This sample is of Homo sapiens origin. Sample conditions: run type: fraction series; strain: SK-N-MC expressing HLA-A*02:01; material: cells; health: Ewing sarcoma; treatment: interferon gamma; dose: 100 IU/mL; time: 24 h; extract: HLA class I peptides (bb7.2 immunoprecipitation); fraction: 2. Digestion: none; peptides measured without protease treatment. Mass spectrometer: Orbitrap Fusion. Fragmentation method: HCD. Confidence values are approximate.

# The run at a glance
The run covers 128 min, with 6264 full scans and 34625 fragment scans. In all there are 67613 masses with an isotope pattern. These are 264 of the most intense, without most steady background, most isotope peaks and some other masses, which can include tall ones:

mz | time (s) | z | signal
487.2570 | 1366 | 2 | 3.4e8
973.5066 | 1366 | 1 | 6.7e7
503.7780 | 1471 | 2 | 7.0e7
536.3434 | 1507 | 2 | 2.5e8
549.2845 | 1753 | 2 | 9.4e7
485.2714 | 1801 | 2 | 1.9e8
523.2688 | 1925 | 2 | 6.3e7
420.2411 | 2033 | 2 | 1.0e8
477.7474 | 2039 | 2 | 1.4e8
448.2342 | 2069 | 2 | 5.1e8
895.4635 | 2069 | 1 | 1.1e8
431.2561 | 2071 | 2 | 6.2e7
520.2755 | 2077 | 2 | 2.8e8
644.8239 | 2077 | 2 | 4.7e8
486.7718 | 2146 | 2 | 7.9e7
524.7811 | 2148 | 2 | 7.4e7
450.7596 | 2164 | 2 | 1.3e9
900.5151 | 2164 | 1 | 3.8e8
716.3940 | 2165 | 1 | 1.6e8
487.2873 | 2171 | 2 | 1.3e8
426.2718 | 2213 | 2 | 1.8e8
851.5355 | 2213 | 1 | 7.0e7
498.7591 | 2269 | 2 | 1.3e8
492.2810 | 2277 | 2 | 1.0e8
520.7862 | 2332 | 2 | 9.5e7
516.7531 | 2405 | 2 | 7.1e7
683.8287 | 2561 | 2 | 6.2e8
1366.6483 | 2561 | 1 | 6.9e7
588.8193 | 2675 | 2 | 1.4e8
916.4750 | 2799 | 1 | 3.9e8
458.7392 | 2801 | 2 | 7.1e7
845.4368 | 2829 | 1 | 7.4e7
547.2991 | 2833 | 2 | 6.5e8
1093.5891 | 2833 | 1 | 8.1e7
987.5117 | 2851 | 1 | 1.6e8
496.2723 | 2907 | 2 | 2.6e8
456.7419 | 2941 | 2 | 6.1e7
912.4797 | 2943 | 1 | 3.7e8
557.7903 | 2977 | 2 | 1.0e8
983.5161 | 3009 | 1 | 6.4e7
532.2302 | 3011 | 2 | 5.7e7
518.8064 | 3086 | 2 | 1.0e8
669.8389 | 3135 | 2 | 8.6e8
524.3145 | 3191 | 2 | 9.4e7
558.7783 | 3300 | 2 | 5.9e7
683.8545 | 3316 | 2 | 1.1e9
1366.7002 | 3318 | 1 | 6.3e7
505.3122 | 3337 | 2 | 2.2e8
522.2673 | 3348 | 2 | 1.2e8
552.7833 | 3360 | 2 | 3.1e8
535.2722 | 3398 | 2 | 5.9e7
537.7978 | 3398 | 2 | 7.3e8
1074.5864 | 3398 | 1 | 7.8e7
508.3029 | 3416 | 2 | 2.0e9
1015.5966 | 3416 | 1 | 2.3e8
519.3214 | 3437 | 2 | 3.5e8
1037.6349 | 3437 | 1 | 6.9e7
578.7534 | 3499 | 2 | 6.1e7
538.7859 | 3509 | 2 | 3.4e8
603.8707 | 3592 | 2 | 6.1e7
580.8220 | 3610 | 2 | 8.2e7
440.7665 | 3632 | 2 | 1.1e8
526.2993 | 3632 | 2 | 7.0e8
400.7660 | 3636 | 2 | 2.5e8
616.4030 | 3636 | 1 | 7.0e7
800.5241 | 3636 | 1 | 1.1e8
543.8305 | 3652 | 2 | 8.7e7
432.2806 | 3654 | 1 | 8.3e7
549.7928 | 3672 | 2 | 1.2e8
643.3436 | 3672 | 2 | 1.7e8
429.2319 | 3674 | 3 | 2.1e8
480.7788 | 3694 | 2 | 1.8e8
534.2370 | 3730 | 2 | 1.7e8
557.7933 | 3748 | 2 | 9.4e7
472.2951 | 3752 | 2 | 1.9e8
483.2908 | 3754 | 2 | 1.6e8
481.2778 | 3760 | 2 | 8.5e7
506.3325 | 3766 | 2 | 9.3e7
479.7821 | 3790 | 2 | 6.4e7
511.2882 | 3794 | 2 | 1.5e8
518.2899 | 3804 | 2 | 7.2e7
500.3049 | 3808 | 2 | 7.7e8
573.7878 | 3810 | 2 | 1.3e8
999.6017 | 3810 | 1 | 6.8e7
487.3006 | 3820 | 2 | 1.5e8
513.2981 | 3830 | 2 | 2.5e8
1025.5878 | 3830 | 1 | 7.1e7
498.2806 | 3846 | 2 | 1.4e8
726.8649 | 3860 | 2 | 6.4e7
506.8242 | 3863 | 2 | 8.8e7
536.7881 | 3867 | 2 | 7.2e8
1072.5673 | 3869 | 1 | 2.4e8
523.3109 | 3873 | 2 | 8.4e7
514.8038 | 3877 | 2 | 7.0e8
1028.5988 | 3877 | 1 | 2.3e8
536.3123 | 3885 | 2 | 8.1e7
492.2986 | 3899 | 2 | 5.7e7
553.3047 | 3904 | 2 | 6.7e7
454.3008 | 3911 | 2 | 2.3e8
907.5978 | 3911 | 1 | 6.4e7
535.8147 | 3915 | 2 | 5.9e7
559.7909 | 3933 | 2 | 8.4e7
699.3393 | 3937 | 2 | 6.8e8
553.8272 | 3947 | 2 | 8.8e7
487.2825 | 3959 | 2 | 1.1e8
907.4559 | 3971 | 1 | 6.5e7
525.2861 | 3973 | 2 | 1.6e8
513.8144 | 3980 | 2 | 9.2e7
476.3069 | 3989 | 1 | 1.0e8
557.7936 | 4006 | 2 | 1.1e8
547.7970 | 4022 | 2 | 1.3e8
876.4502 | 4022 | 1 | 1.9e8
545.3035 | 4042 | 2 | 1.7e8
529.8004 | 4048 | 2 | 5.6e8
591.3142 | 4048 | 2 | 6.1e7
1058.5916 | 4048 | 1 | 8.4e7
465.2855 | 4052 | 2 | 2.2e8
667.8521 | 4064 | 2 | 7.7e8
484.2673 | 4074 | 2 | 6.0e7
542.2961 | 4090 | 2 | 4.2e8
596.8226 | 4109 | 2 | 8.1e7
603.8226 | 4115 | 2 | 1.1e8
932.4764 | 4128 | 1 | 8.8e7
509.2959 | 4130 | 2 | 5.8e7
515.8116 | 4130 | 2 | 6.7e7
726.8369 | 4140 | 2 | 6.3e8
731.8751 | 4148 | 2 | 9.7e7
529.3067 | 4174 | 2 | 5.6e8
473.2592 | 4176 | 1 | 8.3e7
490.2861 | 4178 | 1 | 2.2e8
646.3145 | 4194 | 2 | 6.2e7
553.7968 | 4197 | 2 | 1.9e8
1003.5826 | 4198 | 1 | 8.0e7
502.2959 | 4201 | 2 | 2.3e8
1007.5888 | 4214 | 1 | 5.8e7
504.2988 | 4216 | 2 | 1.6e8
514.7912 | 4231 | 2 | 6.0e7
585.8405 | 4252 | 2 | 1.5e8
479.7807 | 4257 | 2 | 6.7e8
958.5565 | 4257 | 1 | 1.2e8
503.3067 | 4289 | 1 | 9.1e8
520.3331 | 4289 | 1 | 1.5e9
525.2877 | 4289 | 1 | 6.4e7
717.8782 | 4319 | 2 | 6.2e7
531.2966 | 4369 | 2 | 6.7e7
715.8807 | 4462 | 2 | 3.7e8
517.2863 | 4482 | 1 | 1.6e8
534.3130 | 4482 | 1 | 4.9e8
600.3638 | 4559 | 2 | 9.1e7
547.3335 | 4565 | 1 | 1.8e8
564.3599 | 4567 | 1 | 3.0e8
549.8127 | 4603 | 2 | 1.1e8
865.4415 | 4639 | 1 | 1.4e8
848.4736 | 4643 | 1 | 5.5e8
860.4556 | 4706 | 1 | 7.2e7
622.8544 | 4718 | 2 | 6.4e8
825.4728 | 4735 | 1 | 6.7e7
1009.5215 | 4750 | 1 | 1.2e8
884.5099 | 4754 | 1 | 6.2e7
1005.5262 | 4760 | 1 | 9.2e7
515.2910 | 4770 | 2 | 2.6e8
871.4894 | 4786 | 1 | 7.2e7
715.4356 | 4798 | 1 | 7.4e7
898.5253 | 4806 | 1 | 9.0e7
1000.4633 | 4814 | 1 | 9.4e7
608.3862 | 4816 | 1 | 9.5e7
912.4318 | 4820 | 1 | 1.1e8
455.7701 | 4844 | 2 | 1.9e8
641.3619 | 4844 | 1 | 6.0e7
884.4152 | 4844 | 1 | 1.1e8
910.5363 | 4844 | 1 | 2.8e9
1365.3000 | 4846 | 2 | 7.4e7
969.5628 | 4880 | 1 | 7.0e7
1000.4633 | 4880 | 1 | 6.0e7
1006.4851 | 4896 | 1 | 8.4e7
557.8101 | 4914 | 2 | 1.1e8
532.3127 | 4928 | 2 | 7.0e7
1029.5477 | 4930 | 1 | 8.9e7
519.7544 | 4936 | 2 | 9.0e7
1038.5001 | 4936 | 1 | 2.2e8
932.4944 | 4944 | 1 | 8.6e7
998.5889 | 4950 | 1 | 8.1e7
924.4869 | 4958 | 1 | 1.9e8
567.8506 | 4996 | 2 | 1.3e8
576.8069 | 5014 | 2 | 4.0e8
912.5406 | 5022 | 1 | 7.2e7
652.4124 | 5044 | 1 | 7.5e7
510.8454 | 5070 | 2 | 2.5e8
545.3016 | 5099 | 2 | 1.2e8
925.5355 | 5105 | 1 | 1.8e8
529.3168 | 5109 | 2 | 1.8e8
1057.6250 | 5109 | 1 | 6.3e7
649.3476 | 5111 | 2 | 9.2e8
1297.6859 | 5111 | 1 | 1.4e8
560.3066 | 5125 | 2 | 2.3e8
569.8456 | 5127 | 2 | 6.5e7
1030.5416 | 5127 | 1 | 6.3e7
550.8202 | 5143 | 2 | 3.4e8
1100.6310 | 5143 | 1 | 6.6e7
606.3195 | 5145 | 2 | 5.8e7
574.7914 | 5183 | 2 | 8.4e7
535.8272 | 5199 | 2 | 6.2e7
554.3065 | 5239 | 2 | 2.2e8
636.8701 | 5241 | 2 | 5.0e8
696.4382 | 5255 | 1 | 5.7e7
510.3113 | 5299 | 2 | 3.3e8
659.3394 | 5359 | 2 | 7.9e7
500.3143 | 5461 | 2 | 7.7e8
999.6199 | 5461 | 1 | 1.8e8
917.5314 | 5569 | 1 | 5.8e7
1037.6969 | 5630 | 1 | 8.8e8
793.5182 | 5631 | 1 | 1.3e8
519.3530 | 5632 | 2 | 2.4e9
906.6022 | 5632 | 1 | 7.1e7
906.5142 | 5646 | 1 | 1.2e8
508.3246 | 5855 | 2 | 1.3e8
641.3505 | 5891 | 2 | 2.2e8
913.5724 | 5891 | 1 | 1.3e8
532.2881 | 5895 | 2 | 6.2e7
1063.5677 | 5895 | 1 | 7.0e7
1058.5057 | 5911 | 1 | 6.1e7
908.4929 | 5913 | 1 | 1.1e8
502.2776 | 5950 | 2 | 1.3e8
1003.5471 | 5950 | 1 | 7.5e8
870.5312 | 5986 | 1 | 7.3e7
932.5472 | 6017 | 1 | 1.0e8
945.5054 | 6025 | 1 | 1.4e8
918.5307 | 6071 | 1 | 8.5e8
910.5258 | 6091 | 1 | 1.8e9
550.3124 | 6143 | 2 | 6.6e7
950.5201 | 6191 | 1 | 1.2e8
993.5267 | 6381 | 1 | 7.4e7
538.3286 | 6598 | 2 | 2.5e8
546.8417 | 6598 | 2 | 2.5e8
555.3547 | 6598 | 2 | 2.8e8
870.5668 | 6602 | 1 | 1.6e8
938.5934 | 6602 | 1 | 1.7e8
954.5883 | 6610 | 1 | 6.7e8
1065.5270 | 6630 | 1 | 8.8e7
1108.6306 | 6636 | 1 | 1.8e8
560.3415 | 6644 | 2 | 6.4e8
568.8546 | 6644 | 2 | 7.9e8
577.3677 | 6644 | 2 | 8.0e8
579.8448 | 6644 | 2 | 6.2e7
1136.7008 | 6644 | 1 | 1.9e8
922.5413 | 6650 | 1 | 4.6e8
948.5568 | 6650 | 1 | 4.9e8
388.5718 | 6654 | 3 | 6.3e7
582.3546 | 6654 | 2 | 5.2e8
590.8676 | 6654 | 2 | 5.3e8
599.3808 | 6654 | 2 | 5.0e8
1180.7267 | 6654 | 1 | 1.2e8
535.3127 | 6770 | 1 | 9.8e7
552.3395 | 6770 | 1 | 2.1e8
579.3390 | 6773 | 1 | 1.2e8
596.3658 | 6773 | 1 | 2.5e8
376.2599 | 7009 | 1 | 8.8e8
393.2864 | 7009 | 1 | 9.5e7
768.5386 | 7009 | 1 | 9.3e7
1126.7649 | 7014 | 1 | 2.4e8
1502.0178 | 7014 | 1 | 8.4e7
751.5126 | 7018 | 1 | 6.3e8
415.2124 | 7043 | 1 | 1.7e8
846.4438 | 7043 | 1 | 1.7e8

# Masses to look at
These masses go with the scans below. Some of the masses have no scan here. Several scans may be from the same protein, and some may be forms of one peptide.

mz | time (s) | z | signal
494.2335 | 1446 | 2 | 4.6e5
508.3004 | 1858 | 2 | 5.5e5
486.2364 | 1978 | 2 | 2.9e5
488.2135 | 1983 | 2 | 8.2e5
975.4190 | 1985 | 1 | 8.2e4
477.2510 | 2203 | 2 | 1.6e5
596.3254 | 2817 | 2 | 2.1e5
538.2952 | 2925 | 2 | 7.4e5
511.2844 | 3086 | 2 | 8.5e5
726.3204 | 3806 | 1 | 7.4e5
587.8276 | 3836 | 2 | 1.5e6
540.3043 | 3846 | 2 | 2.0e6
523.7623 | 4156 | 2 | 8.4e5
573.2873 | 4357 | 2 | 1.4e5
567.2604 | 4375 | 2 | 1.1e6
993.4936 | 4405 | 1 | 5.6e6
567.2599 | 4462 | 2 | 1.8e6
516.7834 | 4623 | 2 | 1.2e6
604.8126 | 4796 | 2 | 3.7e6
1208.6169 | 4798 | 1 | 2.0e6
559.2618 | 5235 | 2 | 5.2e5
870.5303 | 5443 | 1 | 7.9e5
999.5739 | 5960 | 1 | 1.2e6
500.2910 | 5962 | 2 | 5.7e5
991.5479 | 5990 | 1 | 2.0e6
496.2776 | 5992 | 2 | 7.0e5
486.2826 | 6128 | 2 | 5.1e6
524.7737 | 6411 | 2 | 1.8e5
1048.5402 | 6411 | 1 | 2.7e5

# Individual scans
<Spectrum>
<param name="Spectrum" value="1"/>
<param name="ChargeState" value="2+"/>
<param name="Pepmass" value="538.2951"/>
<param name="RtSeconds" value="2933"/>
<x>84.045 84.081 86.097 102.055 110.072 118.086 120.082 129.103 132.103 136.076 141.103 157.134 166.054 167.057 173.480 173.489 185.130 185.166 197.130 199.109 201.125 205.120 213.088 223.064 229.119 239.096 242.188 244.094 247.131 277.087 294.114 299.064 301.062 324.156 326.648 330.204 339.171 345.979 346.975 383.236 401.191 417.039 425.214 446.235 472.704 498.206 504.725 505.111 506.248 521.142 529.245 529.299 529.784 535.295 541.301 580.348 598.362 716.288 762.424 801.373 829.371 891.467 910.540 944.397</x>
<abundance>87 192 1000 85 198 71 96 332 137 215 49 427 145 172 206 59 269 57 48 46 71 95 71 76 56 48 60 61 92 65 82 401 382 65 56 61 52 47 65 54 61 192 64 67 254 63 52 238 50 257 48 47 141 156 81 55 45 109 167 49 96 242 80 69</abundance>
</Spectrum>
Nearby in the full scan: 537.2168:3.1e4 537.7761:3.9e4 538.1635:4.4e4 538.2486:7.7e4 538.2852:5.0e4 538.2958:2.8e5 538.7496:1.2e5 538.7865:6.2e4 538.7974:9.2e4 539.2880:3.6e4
Proposed peptide: ALENLKIQM[Oxidation] (confidence 0.99)
Source protein: Nesprin-1 (SYNE1, Q8NF91)
Assignments: imm(L/I) at 86.097, a2 at 157.134, b2 at 185.130, y7 at 891.467, imm(K-NH3) at 84.081, y6 at 762.424, y4 at 535.295, y1 at 166.054, precursor-NH3(2+) at 529.784, imm(E-H2O) at 84.045, imm(E) at 102.055, y2 at 294.114, b5 at 541.301, b8 at 910.540, y7(2+) at 446.235, y2-NH3 at 277.087

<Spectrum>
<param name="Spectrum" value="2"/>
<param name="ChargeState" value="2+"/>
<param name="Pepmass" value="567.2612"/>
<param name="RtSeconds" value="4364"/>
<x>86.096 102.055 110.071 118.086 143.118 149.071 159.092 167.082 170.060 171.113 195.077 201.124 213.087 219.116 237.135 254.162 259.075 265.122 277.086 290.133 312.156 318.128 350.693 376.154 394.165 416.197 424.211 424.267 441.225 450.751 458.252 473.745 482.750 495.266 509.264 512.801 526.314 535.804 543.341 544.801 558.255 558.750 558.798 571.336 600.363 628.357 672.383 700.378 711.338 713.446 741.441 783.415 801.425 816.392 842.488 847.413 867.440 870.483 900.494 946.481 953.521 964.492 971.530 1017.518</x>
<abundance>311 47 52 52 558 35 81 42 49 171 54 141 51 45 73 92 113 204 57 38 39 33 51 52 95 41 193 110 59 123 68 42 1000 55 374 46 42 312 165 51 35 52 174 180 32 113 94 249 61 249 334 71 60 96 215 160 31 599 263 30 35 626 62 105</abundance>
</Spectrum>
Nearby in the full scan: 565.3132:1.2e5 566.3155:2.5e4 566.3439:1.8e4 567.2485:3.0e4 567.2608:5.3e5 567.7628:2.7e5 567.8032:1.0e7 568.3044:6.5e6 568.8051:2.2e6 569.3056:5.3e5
Proposed peptide: WMTDAIHM[Oxidation]L (confidence 0.75)
Source protein: Nesprin-1 (SYNE1, Q8NF91), if the peptide is right
Assignments: imm(L/I) at 86.096, y7 at 816.392, imm(W) at 159.092, imm(H) at 110.071, precursor-NH3(2+) at 558.750, y3 at 416.197, a2 at 290.133, precursor-H2O(2+) at 558.255, b2 at 318.128
Another precursor seems to contribute: GLPRFGIEM[Oxidation]V/2 at m/z 567.80, with y1 at 118.086, b2 at 171.113, y2 at 265.122, y3 at 394.165, b4 at 424.267, b5 at 571.336, b6 at 628.357, y6 at 711.338, b7 at 741.441, y7 at 867.440, b8 at 870.483, y8 at 964.492, b9 at 1017.518

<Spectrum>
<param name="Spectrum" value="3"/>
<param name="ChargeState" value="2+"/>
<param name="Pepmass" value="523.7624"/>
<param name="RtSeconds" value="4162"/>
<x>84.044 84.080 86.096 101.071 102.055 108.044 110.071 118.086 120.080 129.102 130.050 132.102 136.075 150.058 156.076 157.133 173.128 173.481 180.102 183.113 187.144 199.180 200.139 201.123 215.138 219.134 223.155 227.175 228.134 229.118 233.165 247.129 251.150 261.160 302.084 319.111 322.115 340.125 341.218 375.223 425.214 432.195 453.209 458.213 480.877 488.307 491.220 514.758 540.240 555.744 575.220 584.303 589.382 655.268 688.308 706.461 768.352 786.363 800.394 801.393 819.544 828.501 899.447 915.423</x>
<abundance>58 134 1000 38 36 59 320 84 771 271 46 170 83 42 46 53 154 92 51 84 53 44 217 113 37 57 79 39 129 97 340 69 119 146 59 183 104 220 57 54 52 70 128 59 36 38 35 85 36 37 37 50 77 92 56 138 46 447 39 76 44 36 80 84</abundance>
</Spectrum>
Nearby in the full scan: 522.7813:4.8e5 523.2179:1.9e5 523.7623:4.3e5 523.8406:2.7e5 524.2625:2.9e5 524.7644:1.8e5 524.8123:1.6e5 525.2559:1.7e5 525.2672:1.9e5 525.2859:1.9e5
Proposed peptide: FLSDHLSDL (confidence 0.99)
Source protein: BCL-6 corepressor-like protein 1 (BCORL1, Q5H9F3)
Assignments: imm(L/I) at 86.096, imm(F) at 120.080, y7 at 786.363, a2 at 233.165, imm(H) at 110.071, SDH internal at 340.125, y1 at 132.102, LS-CO internal at 173.128, b2 at 261.160, LSDH internal at 453.209, HL internal at 251.150, LS internal at 201.123, SDH-H2O internal at 322.115, y2-H2O at 229.118, precursor-H2O(2+) at 514.758, LS-H2O internal at 183.113, b8 at 915.423, y8 at 899.447, HL-CO internal at 223.155, y2 at 247.129, b8(2+) at 458.213, y5 at 584.303, y7-H2O at 768.352, b7 at 800.394

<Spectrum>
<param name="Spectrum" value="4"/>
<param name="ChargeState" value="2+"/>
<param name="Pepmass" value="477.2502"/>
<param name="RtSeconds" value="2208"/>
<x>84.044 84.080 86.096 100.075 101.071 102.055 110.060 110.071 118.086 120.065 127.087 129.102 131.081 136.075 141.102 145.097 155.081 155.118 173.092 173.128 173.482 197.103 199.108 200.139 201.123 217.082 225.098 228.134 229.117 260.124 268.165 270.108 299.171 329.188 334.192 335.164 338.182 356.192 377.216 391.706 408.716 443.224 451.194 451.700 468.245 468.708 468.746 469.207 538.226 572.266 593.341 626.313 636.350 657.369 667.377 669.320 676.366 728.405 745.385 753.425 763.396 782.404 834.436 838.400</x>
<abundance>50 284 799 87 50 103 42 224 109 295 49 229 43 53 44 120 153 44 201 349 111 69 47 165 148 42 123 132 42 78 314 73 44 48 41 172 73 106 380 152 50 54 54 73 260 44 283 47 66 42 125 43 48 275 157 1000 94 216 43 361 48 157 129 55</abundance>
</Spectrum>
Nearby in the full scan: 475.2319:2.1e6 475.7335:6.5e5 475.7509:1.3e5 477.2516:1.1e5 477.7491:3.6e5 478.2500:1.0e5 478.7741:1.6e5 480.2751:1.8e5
Proposed peptide: KLYDGVSAT (confidence 0.55) or TAVFGTVSAT (confidence 0.35)
Another sequence also explains some of the peaks.
Source protein: Nesprin-1 (SYNE1, Q8NF91), if the peptide is right
Assignments for the leading candidate: imm(L/I) at 86.096, y1 at 120.065, imm(K-NH3) at 84.080, precursor-NH3(2+) at 468.746, precursor-H2O(2+) at 468.245, y2-H2O at 173.092, b8 at 834.436, y1-H2O at 102.055, b6 at 676.366, y3-H2O at 260.124, imm(Y) at 136.075, b8-H2O(2+) at 408.716, b7 at 763.396, b7-H2O at 745.385

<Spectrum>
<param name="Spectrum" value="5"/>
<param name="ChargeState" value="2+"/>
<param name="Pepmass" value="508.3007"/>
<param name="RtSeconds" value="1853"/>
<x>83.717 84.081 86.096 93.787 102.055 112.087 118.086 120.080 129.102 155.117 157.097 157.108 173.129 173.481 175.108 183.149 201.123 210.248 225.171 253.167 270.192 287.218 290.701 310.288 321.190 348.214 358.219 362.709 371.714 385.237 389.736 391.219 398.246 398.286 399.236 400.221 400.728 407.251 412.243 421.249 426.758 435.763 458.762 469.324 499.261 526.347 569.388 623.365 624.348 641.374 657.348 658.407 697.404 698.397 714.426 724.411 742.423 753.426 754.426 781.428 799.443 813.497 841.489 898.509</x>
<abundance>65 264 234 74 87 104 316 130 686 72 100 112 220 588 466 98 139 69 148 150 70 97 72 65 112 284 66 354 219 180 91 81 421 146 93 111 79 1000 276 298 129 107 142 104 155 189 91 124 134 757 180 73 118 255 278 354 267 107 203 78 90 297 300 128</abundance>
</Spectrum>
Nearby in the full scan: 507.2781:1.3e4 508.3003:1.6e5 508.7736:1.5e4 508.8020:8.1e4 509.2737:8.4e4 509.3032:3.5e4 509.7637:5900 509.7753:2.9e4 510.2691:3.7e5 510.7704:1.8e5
Proposed peptide: RLKAGDTVGV (confidence 0.99)
Source protein: Neuralized-like protein 4 (NEURL4, Q96JN8)
Assignments: b6 at 641.374, y2 at 175.108, b7-H2O(2+) at 362.709, b7-H2O at 724.411, y1 at 118.086, b8 at 841.489, b8(2+) at 421.249, a8 at 813.497, a7 at 714.426, b8-H2O(2+) at 412.243, b7 at 742.423, imm(K-NH3) at 84.081, imm(L/I) at 86.096, b7(2+) at 371.714, b5 at 526.347, b2-NH3 at 253.167, b3 at 398.286, b6-NH3 at 624.348, b9 at 898.509, b6-H2O at 623.365, b6(2+) at 321.190, imm(R-NH3) at 112.087, b4 at 469.324, y2-H2O at 157.097, b2 at 270.192

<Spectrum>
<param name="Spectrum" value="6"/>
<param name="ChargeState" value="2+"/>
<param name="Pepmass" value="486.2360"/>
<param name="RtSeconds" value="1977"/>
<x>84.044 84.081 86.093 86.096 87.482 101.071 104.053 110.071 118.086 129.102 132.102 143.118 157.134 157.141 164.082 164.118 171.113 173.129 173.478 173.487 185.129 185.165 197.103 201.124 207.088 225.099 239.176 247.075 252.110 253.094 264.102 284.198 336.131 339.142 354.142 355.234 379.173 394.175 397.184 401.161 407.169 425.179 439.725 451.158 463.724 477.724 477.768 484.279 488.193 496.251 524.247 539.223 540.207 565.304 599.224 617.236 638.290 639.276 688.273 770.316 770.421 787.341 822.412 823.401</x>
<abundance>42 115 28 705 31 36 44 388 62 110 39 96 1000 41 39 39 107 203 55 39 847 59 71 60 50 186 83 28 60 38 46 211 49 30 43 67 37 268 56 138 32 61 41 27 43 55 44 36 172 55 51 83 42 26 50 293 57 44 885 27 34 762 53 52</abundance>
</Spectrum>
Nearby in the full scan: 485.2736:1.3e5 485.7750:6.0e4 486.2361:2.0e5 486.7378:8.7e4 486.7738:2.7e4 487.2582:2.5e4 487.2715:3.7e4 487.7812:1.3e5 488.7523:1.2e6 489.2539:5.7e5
Proposed peptide: ALVAESHNM (confidence 0.99)
Source protein: RNA polymerase-associated protein RTF1 homolog (RTF1, Q92541)
Assignments: a2 at 157.134, y6 at 688.273, b2 at 185.129, y7 at 787.341, imm(L/I) at 86.096, imm(H) at 110.071, y5 at 617.236, y7(2+) at 394.175, b3 at 284.198, SH internal at 225.099, y4 at 488.193, y3 at 401.161, VA internal at 171.113, VA-CO internal at 143.118, SH-CO internal at 197.103, b4 at 355.234, AESH internal at 425.179, HN internal at 252.110, precursor-NH3(2+) at 477.724, b8 at 822.412, y5-H2O at 599.224, SH-H2O internal at 207.088, y6-NH3(2+) at 336.131, y2 at 264.102, imm(M) at 104.053, ESH internal at 354.142, imm(E-H2O) at 84.044, b5 at 484.279, SHN internal at 339.142, y2-NH3 at 247.075, y7-NH3 at 770.316

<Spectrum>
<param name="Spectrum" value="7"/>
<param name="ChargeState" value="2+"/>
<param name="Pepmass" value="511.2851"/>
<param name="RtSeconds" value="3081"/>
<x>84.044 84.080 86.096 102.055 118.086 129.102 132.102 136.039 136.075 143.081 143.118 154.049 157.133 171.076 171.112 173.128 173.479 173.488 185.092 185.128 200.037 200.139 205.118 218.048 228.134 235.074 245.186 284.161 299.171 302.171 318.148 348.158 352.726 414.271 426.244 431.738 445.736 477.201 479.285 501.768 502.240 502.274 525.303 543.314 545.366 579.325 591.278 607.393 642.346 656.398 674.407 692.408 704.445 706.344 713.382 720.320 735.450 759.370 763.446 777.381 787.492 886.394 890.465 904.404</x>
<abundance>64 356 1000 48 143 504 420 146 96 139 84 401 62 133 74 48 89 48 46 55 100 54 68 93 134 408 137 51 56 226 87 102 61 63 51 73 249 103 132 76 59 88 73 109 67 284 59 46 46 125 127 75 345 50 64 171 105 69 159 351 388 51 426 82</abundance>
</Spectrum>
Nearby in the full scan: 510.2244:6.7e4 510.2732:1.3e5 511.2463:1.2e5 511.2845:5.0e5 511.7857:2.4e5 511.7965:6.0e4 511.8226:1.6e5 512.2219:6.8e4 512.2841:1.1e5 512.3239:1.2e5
Proposed peptide: SM[Oxidation]LEKTALL (confidence 0.99)
Source protein: Sideroflexin-5 (SFXN5, Q8TD22)
Assignments: imm(L/I) at 86.096, b8 at 890.465, y1 at 132.102, b2 at 235.074, y7 at 787.492, imm(K-NH3) at 84.080, b7 at 777.381, b8(2+) at 445.736, y2 at 245.186, b2-CH4SO at 171.076, precursor-CH4SO(2+) at 479.285, y6 at 674.407, y6-H2O at 656.398, b4 at 477.201, b3 at 348.158, precursor-H2O(2+) at 502.274, b7-H2O at 759.370, y5 at 545.366, imm(E-H2O) at 84.044, b7-CH4SO at 713.382, KTAL internal at 414.271, AL-CO internal at 157.133, AL internal at 185.128, b3-CH4SO at 284.161, b6 at 706.344, imm(E) at 102.055, b6-CH4SO at 642.346
Another precursor seems to contribute: VQAYEEPSV/2 at m/z 511.25, with y1 at 118.086, y2 at 205.118, b2 at 228.134, b3 at 299.171, y3 at 302.171, b5 at 591.278, b6 at 720.320, b8 at 904.404

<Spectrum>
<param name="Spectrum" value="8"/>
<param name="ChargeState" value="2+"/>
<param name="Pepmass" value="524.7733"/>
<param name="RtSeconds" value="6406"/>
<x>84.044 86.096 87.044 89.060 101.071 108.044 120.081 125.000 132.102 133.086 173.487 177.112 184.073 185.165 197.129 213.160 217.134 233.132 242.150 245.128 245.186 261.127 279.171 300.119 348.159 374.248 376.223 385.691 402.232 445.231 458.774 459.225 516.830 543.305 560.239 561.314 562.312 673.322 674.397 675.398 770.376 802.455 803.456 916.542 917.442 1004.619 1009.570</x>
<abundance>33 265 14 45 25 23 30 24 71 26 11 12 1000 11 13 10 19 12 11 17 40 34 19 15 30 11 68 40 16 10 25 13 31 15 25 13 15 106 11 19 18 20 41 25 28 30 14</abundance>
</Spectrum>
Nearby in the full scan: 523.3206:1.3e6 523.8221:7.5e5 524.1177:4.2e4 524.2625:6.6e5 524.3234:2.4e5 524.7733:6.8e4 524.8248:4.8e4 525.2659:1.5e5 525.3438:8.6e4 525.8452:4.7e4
Proposed peptide: M[Oxidation]ISPDLPFL (confidence 0.99)
Source protein: GPI inositol-deacylase (PGAP1, Q75T13)
Assignments: imm(L/I) at 86.096, b6 at 673.322, y1 at 132.102, y3 at 376.223, b2 at 261.127, imm(F) at 120.081, b3 at 348.159, b8 at 917.442, b5 at 560.239, y2 at 279.171, b7 at 770.376, SPD internal at 300.119, b2-CH4SO at 197.129, a2 at 233.132

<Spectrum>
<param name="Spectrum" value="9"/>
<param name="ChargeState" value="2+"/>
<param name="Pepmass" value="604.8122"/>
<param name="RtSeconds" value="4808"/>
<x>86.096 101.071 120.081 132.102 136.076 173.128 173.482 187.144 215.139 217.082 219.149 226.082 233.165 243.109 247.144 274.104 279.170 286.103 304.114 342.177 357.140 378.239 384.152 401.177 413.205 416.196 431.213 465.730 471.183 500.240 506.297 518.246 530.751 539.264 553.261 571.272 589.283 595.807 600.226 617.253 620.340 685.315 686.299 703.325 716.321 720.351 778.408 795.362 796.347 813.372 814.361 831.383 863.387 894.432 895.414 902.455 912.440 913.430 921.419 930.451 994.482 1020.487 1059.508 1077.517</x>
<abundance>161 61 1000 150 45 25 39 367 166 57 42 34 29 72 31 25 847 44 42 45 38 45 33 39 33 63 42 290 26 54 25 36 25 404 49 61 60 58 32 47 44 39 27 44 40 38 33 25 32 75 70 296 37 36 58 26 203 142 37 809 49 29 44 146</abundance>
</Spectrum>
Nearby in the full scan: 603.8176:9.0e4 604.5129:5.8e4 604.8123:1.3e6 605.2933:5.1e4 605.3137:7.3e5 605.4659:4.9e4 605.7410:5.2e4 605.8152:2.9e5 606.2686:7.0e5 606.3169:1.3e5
Proposed peptide: TLSESANQVFL (confidence 0.99)
Source protein: Ribosomal protein S6 kinase beta-1 (RPS6KB1, P23443)
Assignments: imm(F) at 120.081, y2 at 279.170, b9 at 930.451, a2 at 187.144, b8 at 831.383, b9-H2O at 912.440, b2 at 215.139, imm(L/I) at 86.096, y1 at 132.102, b10 at 1077.517, b9-NH3 at 913.430, b8-H2O at 813.372, NQ internal at 243.109, b8-NH3 at 814.361, imm(Q) at 101.071, b6-H2O at 571.272, b6 at 589.283, precursor-H2O(2+) at 595.807, SE internal at 217.082, b5-H2O at 500.240, y9 at 994.482, y3 at 378.239, NQV internal at 342.177, b7 at 703.325, y5 at 620.340, SES-H2O internal at 286.103, b10-H2O at 1059.508, b4 at 431.213, SES internal at 304.114, VF-CO internal at 219.149, SANQ internal at 401.177, b7-H2O at 685.315, b5 at 518.246, b4-H2O at 413.205, y7 at 778.408, VF internal at 247.144, b7-NH3 at 686.299, a9 at 902.455, y4 at 506.297

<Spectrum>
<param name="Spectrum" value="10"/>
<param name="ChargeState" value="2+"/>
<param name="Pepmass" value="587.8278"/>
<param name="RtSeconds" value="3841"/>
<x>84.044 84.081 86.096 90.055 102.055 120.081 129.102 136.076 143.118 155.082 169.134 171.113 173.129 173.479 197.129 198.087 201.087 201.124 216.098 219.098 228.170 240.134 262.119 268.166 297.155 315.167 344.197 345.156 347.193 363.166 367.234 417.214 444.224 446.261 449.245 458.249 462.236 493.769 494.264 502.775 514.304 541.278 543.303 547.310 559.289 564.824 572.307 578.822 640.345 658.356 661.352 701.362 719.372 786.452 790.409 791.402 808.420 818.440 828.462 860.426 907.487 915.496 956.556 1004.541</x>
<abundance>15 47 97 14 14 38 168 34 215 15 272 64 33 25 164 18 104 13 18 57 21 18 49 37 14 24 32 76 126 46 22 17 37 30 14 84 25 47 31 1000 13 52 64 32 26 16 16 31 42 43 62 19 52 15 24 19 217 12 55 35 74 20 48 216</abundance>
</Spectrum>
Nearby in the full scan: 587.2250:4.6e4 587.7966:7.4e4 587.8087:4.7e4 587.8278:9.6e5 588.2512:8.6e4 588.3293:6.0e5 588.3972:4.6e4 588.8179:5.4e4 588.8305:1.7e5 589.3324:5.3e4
Proposed peptide: GLPVFNTVKEA (confidence 0.99)
Source protein: Succinate--CoA ligase [ADP/GDP-forming] subunit alpha, mitochondrial (SUCLG1, P53597)
Assignments: y9(2+) at 502.775, PV-CO internal at 169.134, y7 at 808.420, y9 at 1004.541, a2 at 143.118, PV internal at 197.129, y3 at 347.193, y2-H2O at 201.087, imm(L/I) at 86.096, FNT-H2O internal at 345.156, y8 at 907.487, b10(2+) at 543.303, b2 at 171.113, y6 at 661.352, y2 at 219.098, b8 at 828.462, FN internal at 262.119, b9 at 956.556, imm(K-NH3) at 84.081, y9-H2O(2+) at 493.769, FNT internal at 363.166, PVFNTV internal at 658.356, imm(F) at 120.081, b3 at 268.166, TV-CO internal at 173.129, y5 at 547.310, PVF internal at 344.197, y9-NH3(2+) at 494.264, precursor-H2O(2+) at 578.822, y4 at 446.261, PVFNT internal at 559.289, VFNT internal at 462.236, NTV internal at 315.167, y7-H2O at 790.409, b4 at 367.234, VK internal at 228.170, NT internal at 216.098, NT-H2O internal at 198.087, imm(E-H2O) at 84.044, y1 at 90.055, NTV-H2O internal at 297.155, imm(E) at 102.055, b5 at 514.304, TV internal at 201.124

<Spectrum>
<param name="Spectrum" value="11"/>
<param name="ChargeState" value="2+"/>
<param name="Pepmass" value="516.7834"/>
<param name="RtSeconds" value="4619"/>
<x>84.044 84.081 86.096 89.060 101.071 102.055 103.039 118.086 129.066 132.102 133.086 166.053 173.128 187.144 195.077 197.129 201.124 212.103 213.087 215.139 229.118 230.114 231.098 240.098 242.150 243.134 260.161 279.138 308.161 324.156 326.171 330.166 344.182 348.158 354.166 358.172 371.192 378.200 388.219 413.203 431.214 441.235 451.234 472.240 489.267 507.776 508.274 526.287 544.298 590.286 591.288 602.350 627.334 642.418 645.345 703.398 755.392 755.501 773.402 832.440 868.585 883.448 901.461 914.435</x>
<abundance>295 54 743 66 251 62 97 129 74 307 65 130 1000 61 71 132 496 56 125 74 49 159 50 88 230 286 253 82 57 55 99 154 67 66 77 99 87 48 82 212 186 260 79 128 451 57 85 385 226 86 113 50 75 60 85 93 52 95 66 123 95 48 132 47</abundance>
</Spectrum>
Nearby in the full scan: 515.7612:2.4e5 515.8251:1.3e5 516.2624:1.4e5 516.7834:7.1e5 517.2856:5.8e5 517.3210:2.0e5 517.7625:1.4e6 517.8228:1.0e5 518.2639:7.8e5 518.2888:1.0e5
Proposed peptide: SLETITQQL (confidence 0.80) or TLESLTQQL (confidence 0.15)
Another sequence also explains some of the peaks.
Source protein: Nesprin-1 (SYNE1, Q8NF91), if the peptide is right
Assignments for the leading candidate: a2 at 173.128, imm(L/I) at 86.096, b2 at 201.124, y4 at 489.267, b5-H2O at 526.287, y1 at 132.102, imm(E-H2O) at 84.044, y2-NH3 at 243.134, y2 at 260.161, imm(Q) at 101.071, y2-H2O at 242.150, b5 at 544.298, b4-H2O at 413.203, b4 at 431.214, TQ internal at 230.114, b3 at 330.166, b8 at 901.461, TI-H2O internal at 197.129, y4-NH3 at 472.240, ET-H2O internal at 213.087, y7 at 832.440, TQQ internal at 358.172, y6 at 703.398, y3-NH3 at 371.192, b6 at 645.345, y3 at 388.219, b6-H2O at 627.334, TI internal at 215.139, b7 at 773.402, imm(E) at 102.055, TI-CO internal at 187.144, precursor-H2O(2+) at 507.776, TQ-H2O internal at 212.103, b7-H2O at 755.392, ET internal at 231.098, y5 at 602.350, b8-H2O at 883.448
Another precursor seems to contribute: SIM[Oxidation]LEPPEV/2 at m/z 515.76, with y1 at 118.086, y3 at 344.182, b3 at 348.158, y4 at 441.235, b5 at 590.286

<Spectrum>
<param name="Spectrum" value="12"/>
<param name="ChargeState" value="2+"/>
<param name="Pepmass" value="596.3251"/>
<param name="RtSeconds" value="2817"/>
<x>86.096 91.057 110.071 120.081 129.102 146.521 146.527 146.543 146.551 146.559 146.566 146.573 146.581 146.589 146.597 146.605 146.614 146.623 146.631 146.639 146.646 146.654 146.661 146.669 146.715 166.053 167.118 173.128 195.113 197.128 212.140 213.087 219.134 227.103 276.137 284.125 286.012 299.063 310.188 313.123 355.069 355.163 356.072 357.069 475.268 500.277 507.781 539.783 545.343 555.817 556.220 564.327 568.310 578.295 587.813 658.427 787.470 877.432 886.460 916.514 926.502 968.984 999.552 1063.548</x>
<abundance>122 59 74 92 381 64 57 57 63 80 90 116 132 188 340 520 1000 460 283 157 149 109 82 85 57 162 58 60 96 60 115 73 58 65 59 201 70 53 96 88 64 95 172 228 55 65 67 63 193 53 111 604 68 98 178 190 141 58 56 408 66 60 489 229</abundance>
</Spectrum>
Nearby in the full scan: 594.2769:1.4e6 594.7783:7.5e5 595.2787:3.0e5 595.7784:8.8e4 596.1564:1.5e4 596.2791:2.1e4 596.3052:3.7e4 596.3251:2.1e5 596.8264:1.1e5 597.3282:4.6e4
Proposed peptide: KM[Oxidation]EEIGRISI (confidence 0.99)
Source protein: Alpha-actinin-1 (ACTN1, P12814) (or a close relative)
Assignments: precursor-CH4SO(2+) at 564.327, y9-CH4SO at 999.552, y8 at 916.514, y9 at 1063.548, y5 at 545.343, y6 at 658.427, precursor-NH3(2+) at 587.813, y7 at 787.470, imm(L/I) at 86.096, b2-CH4SO at 212.140, b2 at 276.137, y2 at 219.134

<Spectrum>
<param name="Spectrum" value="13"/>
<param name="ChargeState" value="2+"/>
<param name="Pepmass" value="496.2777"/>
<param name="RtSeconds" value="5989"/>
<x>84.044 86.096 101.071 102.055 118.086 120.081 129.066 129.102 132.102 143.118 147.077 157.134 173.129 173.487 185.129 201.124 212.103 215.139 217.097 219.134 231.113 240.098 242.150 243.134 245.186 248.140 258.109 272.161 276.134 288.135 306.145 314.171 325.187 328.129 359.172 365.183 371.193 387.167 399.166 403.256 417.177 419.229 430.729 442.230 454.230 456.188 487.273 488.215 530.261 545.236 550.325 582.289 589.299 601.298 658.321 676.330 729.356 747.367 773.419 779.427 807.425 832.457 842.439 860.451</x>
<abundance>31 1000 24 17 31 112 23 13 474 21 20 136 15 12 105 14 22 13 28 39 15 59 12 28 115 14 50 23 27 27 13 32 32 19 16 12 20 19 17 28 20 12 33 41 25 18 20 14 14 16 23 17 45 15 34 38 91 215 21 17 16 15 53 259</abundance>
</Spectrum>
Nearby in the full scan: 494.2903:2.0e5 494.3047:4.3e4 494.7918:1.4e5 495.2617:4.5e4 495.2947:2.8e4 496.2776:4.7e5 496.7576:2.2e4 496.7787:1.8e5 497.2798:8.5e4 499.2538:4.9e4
Proposed peptide: ALEQFSALL (confidence 0.99)
Source protein: Nesprin-1 (SYNE1, Q8NF91)
Assignments: imm(L/I) at 86.096, y1 at 132.102, b8 at 860.451, b7 at 747.367, a2 at 157.134, y2 at 245.186, imm(F) at 120.081, b2 at 185.129, b7-H2O at 729.356, EQ-H2O internal at 240.098, b8-H2O at 842.439, EQ internal at 258.109, b5 at 589.299, b4 at 442.230, b6 at 676.330, b6-H2O at 658.321, b3 at 314.171, imm(E-H2O) at 84.044, y4 at 403.256, LE internal at 243.134, FSA-H2O internal at 288.135, QF internal at 276.134, imm(Q) at 101.071, SAL internal at 272.161, y5 at 550.325, precursor-H2O(2+) at 487.273, LEQ internal at 371.193, imm(E) at 102.055, y7 at 807.425, a8 at 832.457, QF-CO internal at 248.140, FSA internal at 306.145, LE-CO internal at 215.139, FSAL internal at 419.229

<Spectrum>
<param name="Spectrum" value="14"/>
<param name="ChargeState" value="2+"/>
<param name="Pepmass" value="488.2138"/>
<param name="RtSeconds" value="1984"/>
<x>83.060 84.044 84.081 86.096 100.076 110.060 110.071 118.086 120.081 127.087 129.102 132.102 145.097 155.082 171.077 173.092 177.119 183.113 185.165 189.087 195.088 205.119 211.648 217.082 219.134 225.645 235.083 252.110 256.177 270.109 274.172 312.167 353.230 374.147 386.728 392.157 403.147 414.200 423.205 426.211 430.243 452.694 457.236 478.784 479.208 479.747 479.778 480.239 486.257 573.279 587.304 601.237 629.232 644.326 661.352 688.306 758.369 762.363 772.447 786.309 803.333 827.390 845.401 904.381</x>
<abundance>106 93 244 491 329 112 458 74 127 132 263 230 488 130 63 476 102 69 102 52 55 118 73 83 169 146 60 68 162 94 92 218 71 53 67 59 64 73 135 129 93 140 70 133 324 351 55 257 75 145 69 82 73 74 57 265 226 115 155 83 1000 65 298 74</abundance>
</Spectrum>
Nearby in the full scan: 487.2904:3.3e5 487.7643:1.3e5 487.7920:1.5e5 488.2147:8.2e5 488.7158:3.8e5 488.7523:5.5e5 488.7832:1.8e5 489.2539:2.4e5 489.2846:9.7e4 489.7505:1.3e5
Proposed peptide: ATDDFNHGV (confidence 0.99)
Source protein: Neuralized-like protein 4 (NEURL4, Q96JN8)
Assignments: y7 at 803.333, a2 at 145.097, b2 at 173.092, imm(H) at 110.071, y1-H2O at 100.076, precursor-H2O(2+) at 479.208, y6 at 688.306, y3 at 312.167, y5 at 573.279, y8(2+) at 452.694, b2-H2O at 155.082, y4 at 426.211, imm(F) at 120.081, b3-H2O at 270.109, TD internal at 217.082, y7-NH3 at 786.309, y8 at 904.381, y1 at 118.086, NH internal at 252.110, b4 at 403.147, b7-H2O(2+) at 392.157, HG internal at 195.088, TD-CO internal at 189.087
Another precursor seems to contribute: KLDETGNSL/2 at m/z 488.75, with y1 at 132.102, y2 at 219.134, b4 at 486.257, b5 at 587.304, b6 at 644.326, b7 at 758.369, b8 at 845.401

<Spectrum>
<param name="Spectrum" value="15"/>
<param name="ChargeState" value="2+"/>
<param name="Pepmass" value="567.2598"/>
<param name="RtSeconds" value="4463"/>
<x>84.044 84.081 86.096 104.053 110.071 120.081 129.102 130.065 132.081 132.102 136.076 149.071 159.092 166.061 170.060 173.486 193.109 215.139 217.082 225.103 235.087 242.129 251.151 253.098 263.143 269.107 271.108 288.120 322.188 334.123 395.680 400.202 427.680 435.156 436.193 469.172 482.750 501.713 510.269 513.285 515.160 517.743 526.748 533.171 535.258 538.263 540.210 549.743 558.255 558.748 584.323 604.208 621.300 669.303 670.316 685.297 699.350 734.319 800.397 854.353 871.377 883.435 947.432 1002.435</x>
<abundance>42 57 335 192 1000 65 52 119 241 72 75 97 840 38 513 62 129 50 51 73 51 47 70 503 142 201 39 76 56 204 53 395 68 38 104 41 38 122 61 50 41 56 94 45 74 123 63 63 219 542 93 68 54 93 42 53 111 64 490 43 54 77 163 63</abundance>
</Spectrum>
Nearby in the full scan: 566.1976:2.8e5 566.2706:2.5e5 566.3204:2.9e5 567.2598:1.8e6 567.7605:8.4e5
Proposed peptide: WM[Oxidation]TDAIHML (confidence 0.99)
Source protein: Nesprin-1 (SYNE1, Q8NF91)
Assignments: imm(H) at 110.071, imm(W) at 159.092, precursor-NH3(2+) at 558.748, y7 at 800.397, y3 at 400.202, imm(L/I) at 86.096, precursor-H2O(2+) at 558.255, b2 at 334.123, HM internal at 269.107, imm(M) at 104.053, y8 at 947.432, y2 at 263.143, b8(2+) at 501.713, y6 at 699.350, b7(2+) at 436.193, y5 at 584.323, y8-CH4SO at 883.435, TDA internal at 288.120, precursor-CH4SO(2+) at 535.258, y1 at 132.102, IH internal at 251.151, b6 at 734.319, AIH internal at 322.188, b7 at 871.377, TD internal at 217.082, y4 at 513.285, b6-CH4SO at 670.316, M[Oxidation]TDA internal at 435.156

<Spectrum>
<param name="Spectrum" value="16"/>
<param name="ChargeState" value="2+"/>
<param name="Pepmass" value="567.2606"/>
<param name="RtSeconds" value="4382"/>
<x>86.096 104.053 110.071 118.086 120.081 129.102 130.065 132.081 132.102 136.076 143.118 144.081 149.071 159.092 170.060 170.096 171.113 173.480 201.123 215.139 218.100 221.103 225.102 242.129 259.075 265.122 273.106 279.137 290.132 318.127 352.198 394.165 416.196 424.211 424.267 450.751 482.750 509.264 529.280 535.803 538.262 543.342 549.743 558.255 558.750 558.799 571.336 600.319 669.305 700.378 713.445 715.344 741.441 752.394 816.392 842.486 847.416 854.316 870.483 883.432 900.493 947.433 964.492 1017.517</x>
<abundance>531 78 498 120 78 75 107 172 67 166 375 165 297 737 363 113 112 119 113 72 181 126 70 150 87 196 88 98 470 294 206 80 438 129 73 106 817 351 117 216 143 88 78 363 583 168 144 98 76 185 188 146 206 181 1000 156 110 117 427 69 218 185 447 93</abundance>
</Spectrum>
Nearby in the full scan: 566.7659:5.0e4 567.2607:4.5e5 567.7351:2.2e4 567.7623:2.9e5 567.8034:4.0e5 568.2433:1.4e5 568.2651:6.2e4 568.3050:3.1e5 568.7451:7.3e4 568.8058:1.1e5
Proposed peptide: WMTDAIHM[Oxidation]L (confidence 0.99)
Source protein: Nesprin-1 (SYNE1, Q8NF91)
Assignments: y7 at 816.392, imm(W) at 159.092, precursor-NH3(2+) at 558.750, imm(L/I) at 86.096, imm(H) at 110.071, a2 at 290.132, y3 at 416.196, precursor-H2O(2+) at 558.255, b2 at 318.127, y3-CH4SO at 352.198, y8 at 947.433, y7-CH4SO at 752.394, y6 at 715.344, y4 at 529.280, y5 at 600.319, y2 at 279.137, imm(M) at 104.053, y2-CH4SO at 215.139, y8-CH4SO at 883.432, y1 at 132.102
Another precursor seems to contribute: GLPRFGIEM[Oxidation]V/2 at m/z 567.80, with y1 at 118.086, b2 at 171.113, y2 at 265.122, y3 at 394.165, b4 at 424.267, b5 at 571.336, b7 at 741.441, b8 at 870.483, y8 at 964.492, b9 at 1017.517

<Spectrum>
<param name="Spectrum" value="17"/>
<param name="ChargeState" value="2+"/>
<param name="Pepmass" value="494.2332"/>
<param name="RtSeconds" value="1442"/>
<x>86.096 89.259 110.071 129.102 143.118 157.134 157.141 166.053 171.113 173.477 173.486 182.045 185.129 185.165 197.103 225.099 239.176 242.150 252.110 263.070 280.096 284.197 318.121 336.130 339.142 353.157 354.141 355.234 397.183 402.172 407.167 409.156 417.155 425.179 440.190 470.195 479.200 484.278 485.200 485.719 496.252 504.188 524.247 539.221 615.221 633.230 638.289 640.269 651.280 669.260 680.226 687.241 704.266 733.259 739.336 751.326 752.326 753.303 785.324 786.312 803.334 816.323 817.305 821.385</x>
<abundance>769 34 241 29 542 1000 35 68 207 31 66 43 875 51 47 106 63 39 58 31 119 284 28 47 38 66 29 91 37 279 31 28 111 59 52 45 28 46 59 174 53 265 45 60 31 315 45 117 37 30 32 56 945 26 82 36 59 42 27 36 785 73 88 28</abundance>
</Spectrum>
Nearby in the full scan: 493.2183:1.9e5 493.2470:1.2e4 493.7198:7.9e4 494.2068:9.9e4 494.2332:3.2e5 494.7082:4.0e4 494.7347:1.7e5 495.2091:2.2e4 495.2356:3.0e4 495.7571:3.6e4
Against scan 6, the neutral mass is about 15.99 Da heavier. The peaks in common include scan 6's b2, b3, b4 and b5. Shifted by that mass: scan 6's y2 to 280.096, y3 to 417.155, y4 to 504.188, y5 to 633.230, y6 to 704.266.
Proposed peptide: ALVAESHNM[Oxidation] (confidence 0.99)
Source protein: RNA polymerase-associated protein RTF1 homolog (RTF1, Q92541)
Assignments: a2 at 157.134, y6 at 704.266, b2 at 185.129, y7 at 803.334, imm(L/I) at 86.096, VA-CO internal at 143.118, y5 at 633.230, b3 at 284.197, y7(2+) at 402.172, y4 at 504.188, imm(H) at 110.071, VA internal at 171.113, precursor-NH3(2+) at 485.719, y2 at 280.096, y6-CH4SO at 640.269, y3 at 417.155, SH internal at 225.099, b4 at 355.234, y7-CH4SO at 739.336, y1 at 166.053, y3-CH4SO at 353.157, AESH internal at 425.179, HN internal at 252.110, y6-NH3 at 687.241, y4-CH4SO at 440.190, ESH-H2O internal at 336.130, SH-CO internal at 197.103, b5 at 484.278, SHN internal at 339.142, y7-NH3 at 786.312, y2-NH3 at 263.070, y5-H2O at 615.221, ESH internal at 354.141, y7-H2O at 785.324

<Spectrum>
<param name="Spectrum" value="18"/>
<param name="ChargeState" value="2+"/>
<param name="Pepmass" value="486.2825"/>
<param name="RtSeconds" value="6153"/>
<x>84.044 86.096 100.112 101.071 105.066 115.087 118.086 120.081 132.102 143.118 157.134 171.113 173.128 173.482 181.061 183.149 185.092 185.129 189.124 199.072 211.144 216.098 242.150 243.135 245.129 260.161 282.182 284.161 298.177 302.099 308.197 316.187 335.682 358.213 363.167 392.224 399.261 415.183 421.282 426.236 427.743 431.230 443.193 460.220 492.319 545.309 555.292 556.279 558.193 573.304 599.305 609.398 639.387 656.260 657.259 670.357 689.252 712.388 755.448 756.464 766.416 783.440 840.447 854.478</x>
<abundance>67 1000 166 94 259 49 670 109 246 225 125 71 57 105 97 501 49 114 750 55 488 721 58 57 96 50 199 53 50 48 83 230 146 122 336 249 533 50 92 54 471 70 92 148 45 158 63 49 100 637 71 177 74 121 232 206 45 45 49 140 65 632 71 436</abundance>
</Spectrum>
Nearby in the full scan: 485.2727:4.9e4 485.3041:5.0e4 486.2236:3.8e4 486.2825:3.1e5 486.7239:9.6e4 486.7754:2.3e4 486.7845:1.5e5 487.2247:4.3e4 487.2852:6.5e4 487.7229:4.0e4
Proposed peptide: SQFPLPLAV (confidence 0.99)
Source protein: GPI inositol-deacylase (PGAP1, Q75T13)
Assignments: imm(L/I) at 86.096, y2 at 189.124, b2 at 216.098, y1 at 118.086, b5 at 573.304, b7 at 783.440, y4 at 399.261, PL-CO internal at 183.149, PL internal at 211.144, b8 at 854.478, b3 at 363.167, b6 at 670.357, PLA internal at 282.182, y6 at 609.398, a5 at 545.309, b4 at 460.220, y7 at 756.464, LA-CO internal at 157.134, FPL internal at 358.213, LA internal at 185.129, imm(F) at 120.081, FP internal at 245.129, imm(Q) at 101.071, b4-NH3 at 443.193, PLPL internal at 421.282, PLP internal at 308.197, y2-H2O at 171.113, imm(Q-NH3) at 84.044, b7-NH3 at 766.416, b5-H2O at 555.292, b2-NH3 at 199.072, a7 at 755.448, b5-NH3 at 556.279, PLPLA internal at 492.319

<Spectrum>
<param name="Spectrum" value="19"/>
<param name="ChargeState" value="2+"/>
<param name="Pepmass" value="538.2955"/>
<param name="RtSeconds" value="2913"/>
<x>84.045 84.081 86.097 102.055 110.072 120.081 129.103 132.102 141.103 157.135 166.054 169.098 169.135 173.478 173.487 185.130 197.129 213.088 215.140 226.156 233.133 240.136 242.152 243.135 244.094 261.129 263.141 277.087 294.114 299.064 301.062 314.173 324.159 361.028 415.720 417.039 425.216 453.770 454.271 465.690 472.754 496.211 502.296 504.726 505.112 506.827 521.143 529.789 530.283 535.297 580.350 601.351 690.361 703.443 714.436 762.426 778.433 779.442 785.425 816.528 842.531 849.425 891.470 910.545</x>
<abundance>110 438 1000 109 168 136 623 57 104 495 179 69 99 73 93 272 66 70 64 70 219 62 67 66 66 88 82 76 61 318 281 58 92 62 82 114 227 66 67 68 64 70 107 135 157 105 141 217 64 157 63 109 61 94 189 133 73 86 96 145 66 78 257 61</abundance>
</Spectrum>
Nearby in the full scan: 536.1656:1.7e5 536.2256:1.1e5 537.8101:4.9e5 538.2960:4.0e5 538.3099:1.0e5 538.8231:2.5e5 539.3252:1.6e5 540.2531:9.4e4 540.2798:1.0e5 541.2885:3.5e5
The same precursor as scan 1 and at about the same time. The peaks in common include that scan's b2, b8, y1, y2, y4, y6 and y7.
Proposed peptide: ALENLKIQM[Oxidation] (confidence 0.99)
Source protein: Nesprin-1 (SYNE1, Q8NF91)
Assignments: imm(L/I) at 86.097, a2 at 157.135, imm(K-NH3) at 84.081, b2 at 185.130, y7 at 891.470, precursor-NH3(2+) at 529.789, y1 at 166.054, y4 at 535.297, y6 at 762.426, imm(E-H2O) at 84.045, imm(E) at 102.055, y2-NH3 at 277.087, y2 at 294.114, b8 at 910.545, b3 at 314.173

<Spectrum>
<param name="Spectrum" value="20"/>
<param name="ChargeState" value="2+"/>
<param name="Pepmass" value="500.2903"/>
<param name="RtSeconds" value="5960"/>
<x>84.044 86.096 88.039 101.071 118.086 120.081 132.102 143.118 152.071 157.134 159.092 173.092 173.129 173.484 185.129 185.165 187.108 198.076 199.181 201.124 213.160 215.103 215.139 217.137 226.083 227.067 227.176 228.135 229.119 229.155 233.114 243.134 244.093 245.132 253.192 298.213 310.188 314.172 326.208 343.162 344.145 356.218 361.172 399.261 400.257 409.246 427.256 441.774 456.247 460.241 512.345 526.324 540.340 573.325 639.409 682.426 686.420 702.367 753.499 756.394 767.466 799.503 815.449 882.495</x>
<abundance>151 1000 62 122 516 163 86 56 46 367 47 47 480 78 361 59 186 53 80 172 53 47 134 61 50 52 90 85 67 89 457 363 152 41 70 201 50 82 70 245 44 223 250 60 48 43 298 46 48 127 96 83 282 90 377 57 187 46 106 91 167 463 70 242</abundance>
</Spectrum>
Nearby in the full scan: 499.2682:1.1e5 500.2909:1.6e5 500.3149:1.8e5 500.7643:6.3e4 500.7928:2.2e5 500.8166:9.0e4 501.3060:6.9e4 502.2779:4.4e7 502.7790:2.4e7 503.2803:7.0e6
Proposed peptide: ALLELVQDV (confidence 0.99)
Source protein: Nesprin-1 (SYNE1, Q8NF91)
Assignments: imm(L/I) at 86.096, y1 at 118.086, y2 at 233.114, b6 at 639.409, a2 at 157.134, LE internal at 243.134, b2 at 185.129, b4 at 427.256, b5 at 540.340, y3 at 361.172, y3-H2O at 343.162, b8 at 882.495, LLE internal at 356.218, b3 at 298.213, b7 at 767.466, QD internal at 244.093, imm(E-H2O) at 84.044, LE-CO internal at 215.139, y4 at 460.241, imm(Q) at 101.071, a5 at 512.345, LL internal at 227.176, y5 at 573.325, VQ internal at 228.135, LL-CO internal at 199.181, y7 at 815.449, imm(D) at 88.039, a4 at 399.261, LV-CO internal at 185.165, LV internal at 213.160, LVQD internal at 456.247, y2-H2O at 215.103, y6 at 702.367, y3-NH3 at 344.145, b4-H2O at 409.246

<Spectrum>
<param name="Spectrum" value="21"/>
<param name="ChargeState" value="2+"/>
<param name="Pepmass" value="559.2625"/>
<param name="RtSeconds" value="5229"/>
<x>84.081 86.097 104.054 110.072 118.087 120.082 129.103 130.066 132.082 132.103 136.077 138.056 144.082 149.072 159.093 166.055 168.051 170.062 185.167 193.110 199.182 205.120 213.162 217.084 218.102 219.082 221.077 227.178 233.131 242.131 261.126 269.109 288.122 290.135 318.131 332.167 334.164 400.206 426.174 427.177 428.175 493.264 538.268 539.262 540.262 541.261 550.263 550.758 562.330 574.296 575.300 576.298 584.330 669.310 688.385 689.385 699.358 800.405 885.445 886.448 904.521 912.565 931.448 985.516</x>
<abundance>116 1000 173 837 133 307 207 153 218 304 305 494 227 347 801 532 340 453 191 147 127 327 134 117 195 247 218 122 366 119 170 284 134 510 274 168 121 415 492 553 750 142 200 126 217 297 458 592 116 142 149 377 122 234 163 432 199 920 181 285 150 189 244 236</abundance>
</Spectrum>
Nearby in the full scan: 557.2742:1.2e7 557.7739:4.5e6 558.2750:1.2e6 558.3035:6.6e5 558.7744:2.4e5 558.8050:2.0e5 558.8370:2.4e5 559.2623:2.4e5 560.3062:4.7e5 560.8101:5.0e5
Compared with scan 15, the neutral mass is about 15.99 Da lighter. The peaks in common include that scan's y1, y3, y5, y6 and y7. Moved by the same mass: scan 15's b2 to 318.131, y8 to 931.448.
Proposed peptide: WMTDAIHML (confidence 0.99)
Source protein: Nesprin-1 (SYNE1, Q8NF91)
Assignments: imm(L/I) at 86.097, y7 at 800.405, imm(H) at 110.072, imm(W) at 159.093, precursor-NH3(2+) at 550.758, a2 at 290.135, precursor-H2O(2+) at 550.263, y3 at 400.206, y1 at 132.103, b2 at 318.131, y8 at 931.448, y6 at 699.358, imm(M) at 104.054, TDA internal at 288.122, y5 at 584.330

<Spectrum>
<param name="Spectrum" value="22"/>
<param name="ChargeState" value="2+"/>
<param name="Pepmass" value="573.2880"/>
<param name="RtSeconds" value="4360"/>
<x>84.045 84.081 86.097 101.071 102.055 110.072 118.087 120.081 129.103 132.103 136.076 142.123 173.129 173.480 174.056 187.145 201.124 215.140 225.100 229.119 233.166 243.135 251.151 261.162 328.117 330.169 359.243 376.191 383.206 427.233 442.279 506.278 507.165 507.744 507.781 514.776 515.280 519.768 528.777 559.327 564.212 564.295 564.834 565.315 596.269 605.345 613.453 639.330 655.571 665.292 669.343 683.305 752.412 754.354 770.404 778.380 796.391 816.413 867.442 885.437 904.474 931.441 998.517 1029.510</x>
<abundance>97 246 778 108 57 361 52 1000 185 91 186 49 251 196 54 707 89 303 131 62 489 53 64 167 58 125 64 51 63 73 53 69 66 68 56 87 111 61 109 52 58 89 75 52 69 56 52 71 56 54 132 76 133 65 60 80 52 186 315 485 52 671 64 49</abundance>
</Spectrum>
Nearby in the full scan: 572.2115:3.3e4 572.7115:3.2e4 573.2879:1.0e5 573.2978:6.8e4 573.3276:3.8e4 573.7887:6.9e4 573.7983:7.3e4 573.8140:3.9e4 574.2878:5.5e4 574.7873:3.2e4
Proposed peptide: TLDFYM[Oxidation]ARL (confidence 0.98)
Source protein: SWI/SNF-related matrix-associated actin-dependent regulator of chromatin subfamily E member 1-related (HMG20B, Q9P0W2)
Assignments: imm(F) at 120.081, imm(L/I) at 86.097, a2 at 187.145, y7 at 931.441, y7-CH4SO at 867.442, b2 at 215.140, imm(Y) at 136.076, y6 at 816.413, y6-CH4SO at 752.412, y5 at 669.343, b3 at 330.169, y1 at 132.103, LD-CO internal at 201.124, y4 at 506.278, b8(2+) at 507.744, y3 at 359.243, LD internal at 229.119, y5-CH4SO at 605.345, y4-CH4SO at 442.279, LDF internal at 376.191

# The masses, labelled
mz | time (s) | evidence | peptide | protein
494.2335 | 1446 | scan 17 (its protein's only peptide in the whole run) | ALVAESHNM[Oxidation] | RTF1 (rests on one peptide)
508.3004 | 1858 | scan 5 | RLKAGDTVGV | NEURL4
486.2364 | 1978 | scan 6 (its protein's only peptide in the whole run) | ALVAESHNM | RTF1 (rests on one peptide)
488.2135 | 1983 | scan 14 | ATDDFNHGV | NEURL4
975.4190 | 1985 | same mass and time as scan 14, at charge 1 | ATDDFNHGV | NEURL4
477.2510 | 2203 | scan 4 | KLYDGVSAT (uncertain) | SYNE1, if the peptide is right
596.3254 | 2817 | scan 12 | KM[Oxidation]EEIGRISI | ACTN1 (or a close relative)
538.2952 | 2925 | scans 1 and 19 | ALENLKIQM[Oxidation] | SYNE1
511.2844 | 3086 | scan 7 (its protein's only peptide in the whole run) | SM[Oxidation]LEKTALL | SFXN5 (rests on one peptide)
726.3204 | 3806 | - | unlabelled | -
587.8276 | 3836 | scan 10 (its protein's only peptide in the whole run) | GLPVFNTVKEA | SUCLG1 (rests on one peptide)
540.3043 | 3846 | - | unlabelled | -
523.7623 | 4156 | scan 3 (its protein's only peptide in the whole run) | FLSDHLSDL | BCORL1 (rests on one peptide)
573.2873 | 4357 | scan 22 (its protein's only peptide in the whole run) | TLDFYM[Oxidation]ARL | HMG20B (rests on one peptide)
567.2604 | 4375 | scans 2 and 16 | WMTDAIHM[Oxidation]L | SYNE1
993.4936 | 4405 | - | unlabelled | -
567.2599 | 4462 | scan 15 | WM[Oxidation]TDAIHML | SYNE1
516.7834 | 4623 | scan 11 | SLETITQQL (uncertain) | SYNE1, if the peptide is right
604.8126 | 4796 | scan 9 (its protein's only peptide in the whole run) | TLSESANQVFL | RPS6KB1 (rests on one peptide)
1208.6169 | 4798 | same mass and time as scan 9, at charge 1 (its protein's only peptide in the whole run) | TLSESANQVFL | RPS6KB1 (rests on one peptide)
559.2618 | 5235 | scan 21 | WMTDAIHML | SYNE1
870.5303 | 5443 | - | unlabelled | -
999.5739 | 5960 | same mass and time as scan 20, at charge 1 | ALLELVQDV | SYNE1
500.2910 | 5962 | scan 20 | ALLELVQDV | SYNE1
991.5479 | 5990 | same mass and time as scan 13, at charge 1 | ALEQFSALL | SYNE1
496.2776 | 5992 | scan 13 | ALEQFSALL | SYNE1
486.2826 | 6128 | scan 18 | SQFPLPLAV | PGAP1
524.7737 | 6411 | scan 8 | M[Oxidation]ISPDLPFL | PGAP1
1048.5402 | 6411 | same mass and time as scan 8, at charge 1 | M[Oxidation]ISPDLPFL | PGAP1

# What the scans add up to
- Scans 1, 13, 15, 16, 19, 20 and 21: 4 peptides of Nesprin-1 (SYNE1, Q8NF91). These scans cover residues 2968-2976, 3167-3175, 3295-3303 and 3882-3890 of its 8797 residues. Scans 2, 4 and 11 may belong here too.
- Scans 5 and 14: 2 peptides of Neuralized-like protein 4 (NEURL4, Q96JN8). These scans cover residues 545-553 and 631-640 of its 1562 residues.
- Scans 8 and 18: 2 peptides of GPI inositol-deacylase (PGAP1, Q75T13). These scans cover residues 727-735 and 884-892 of its 922 residues.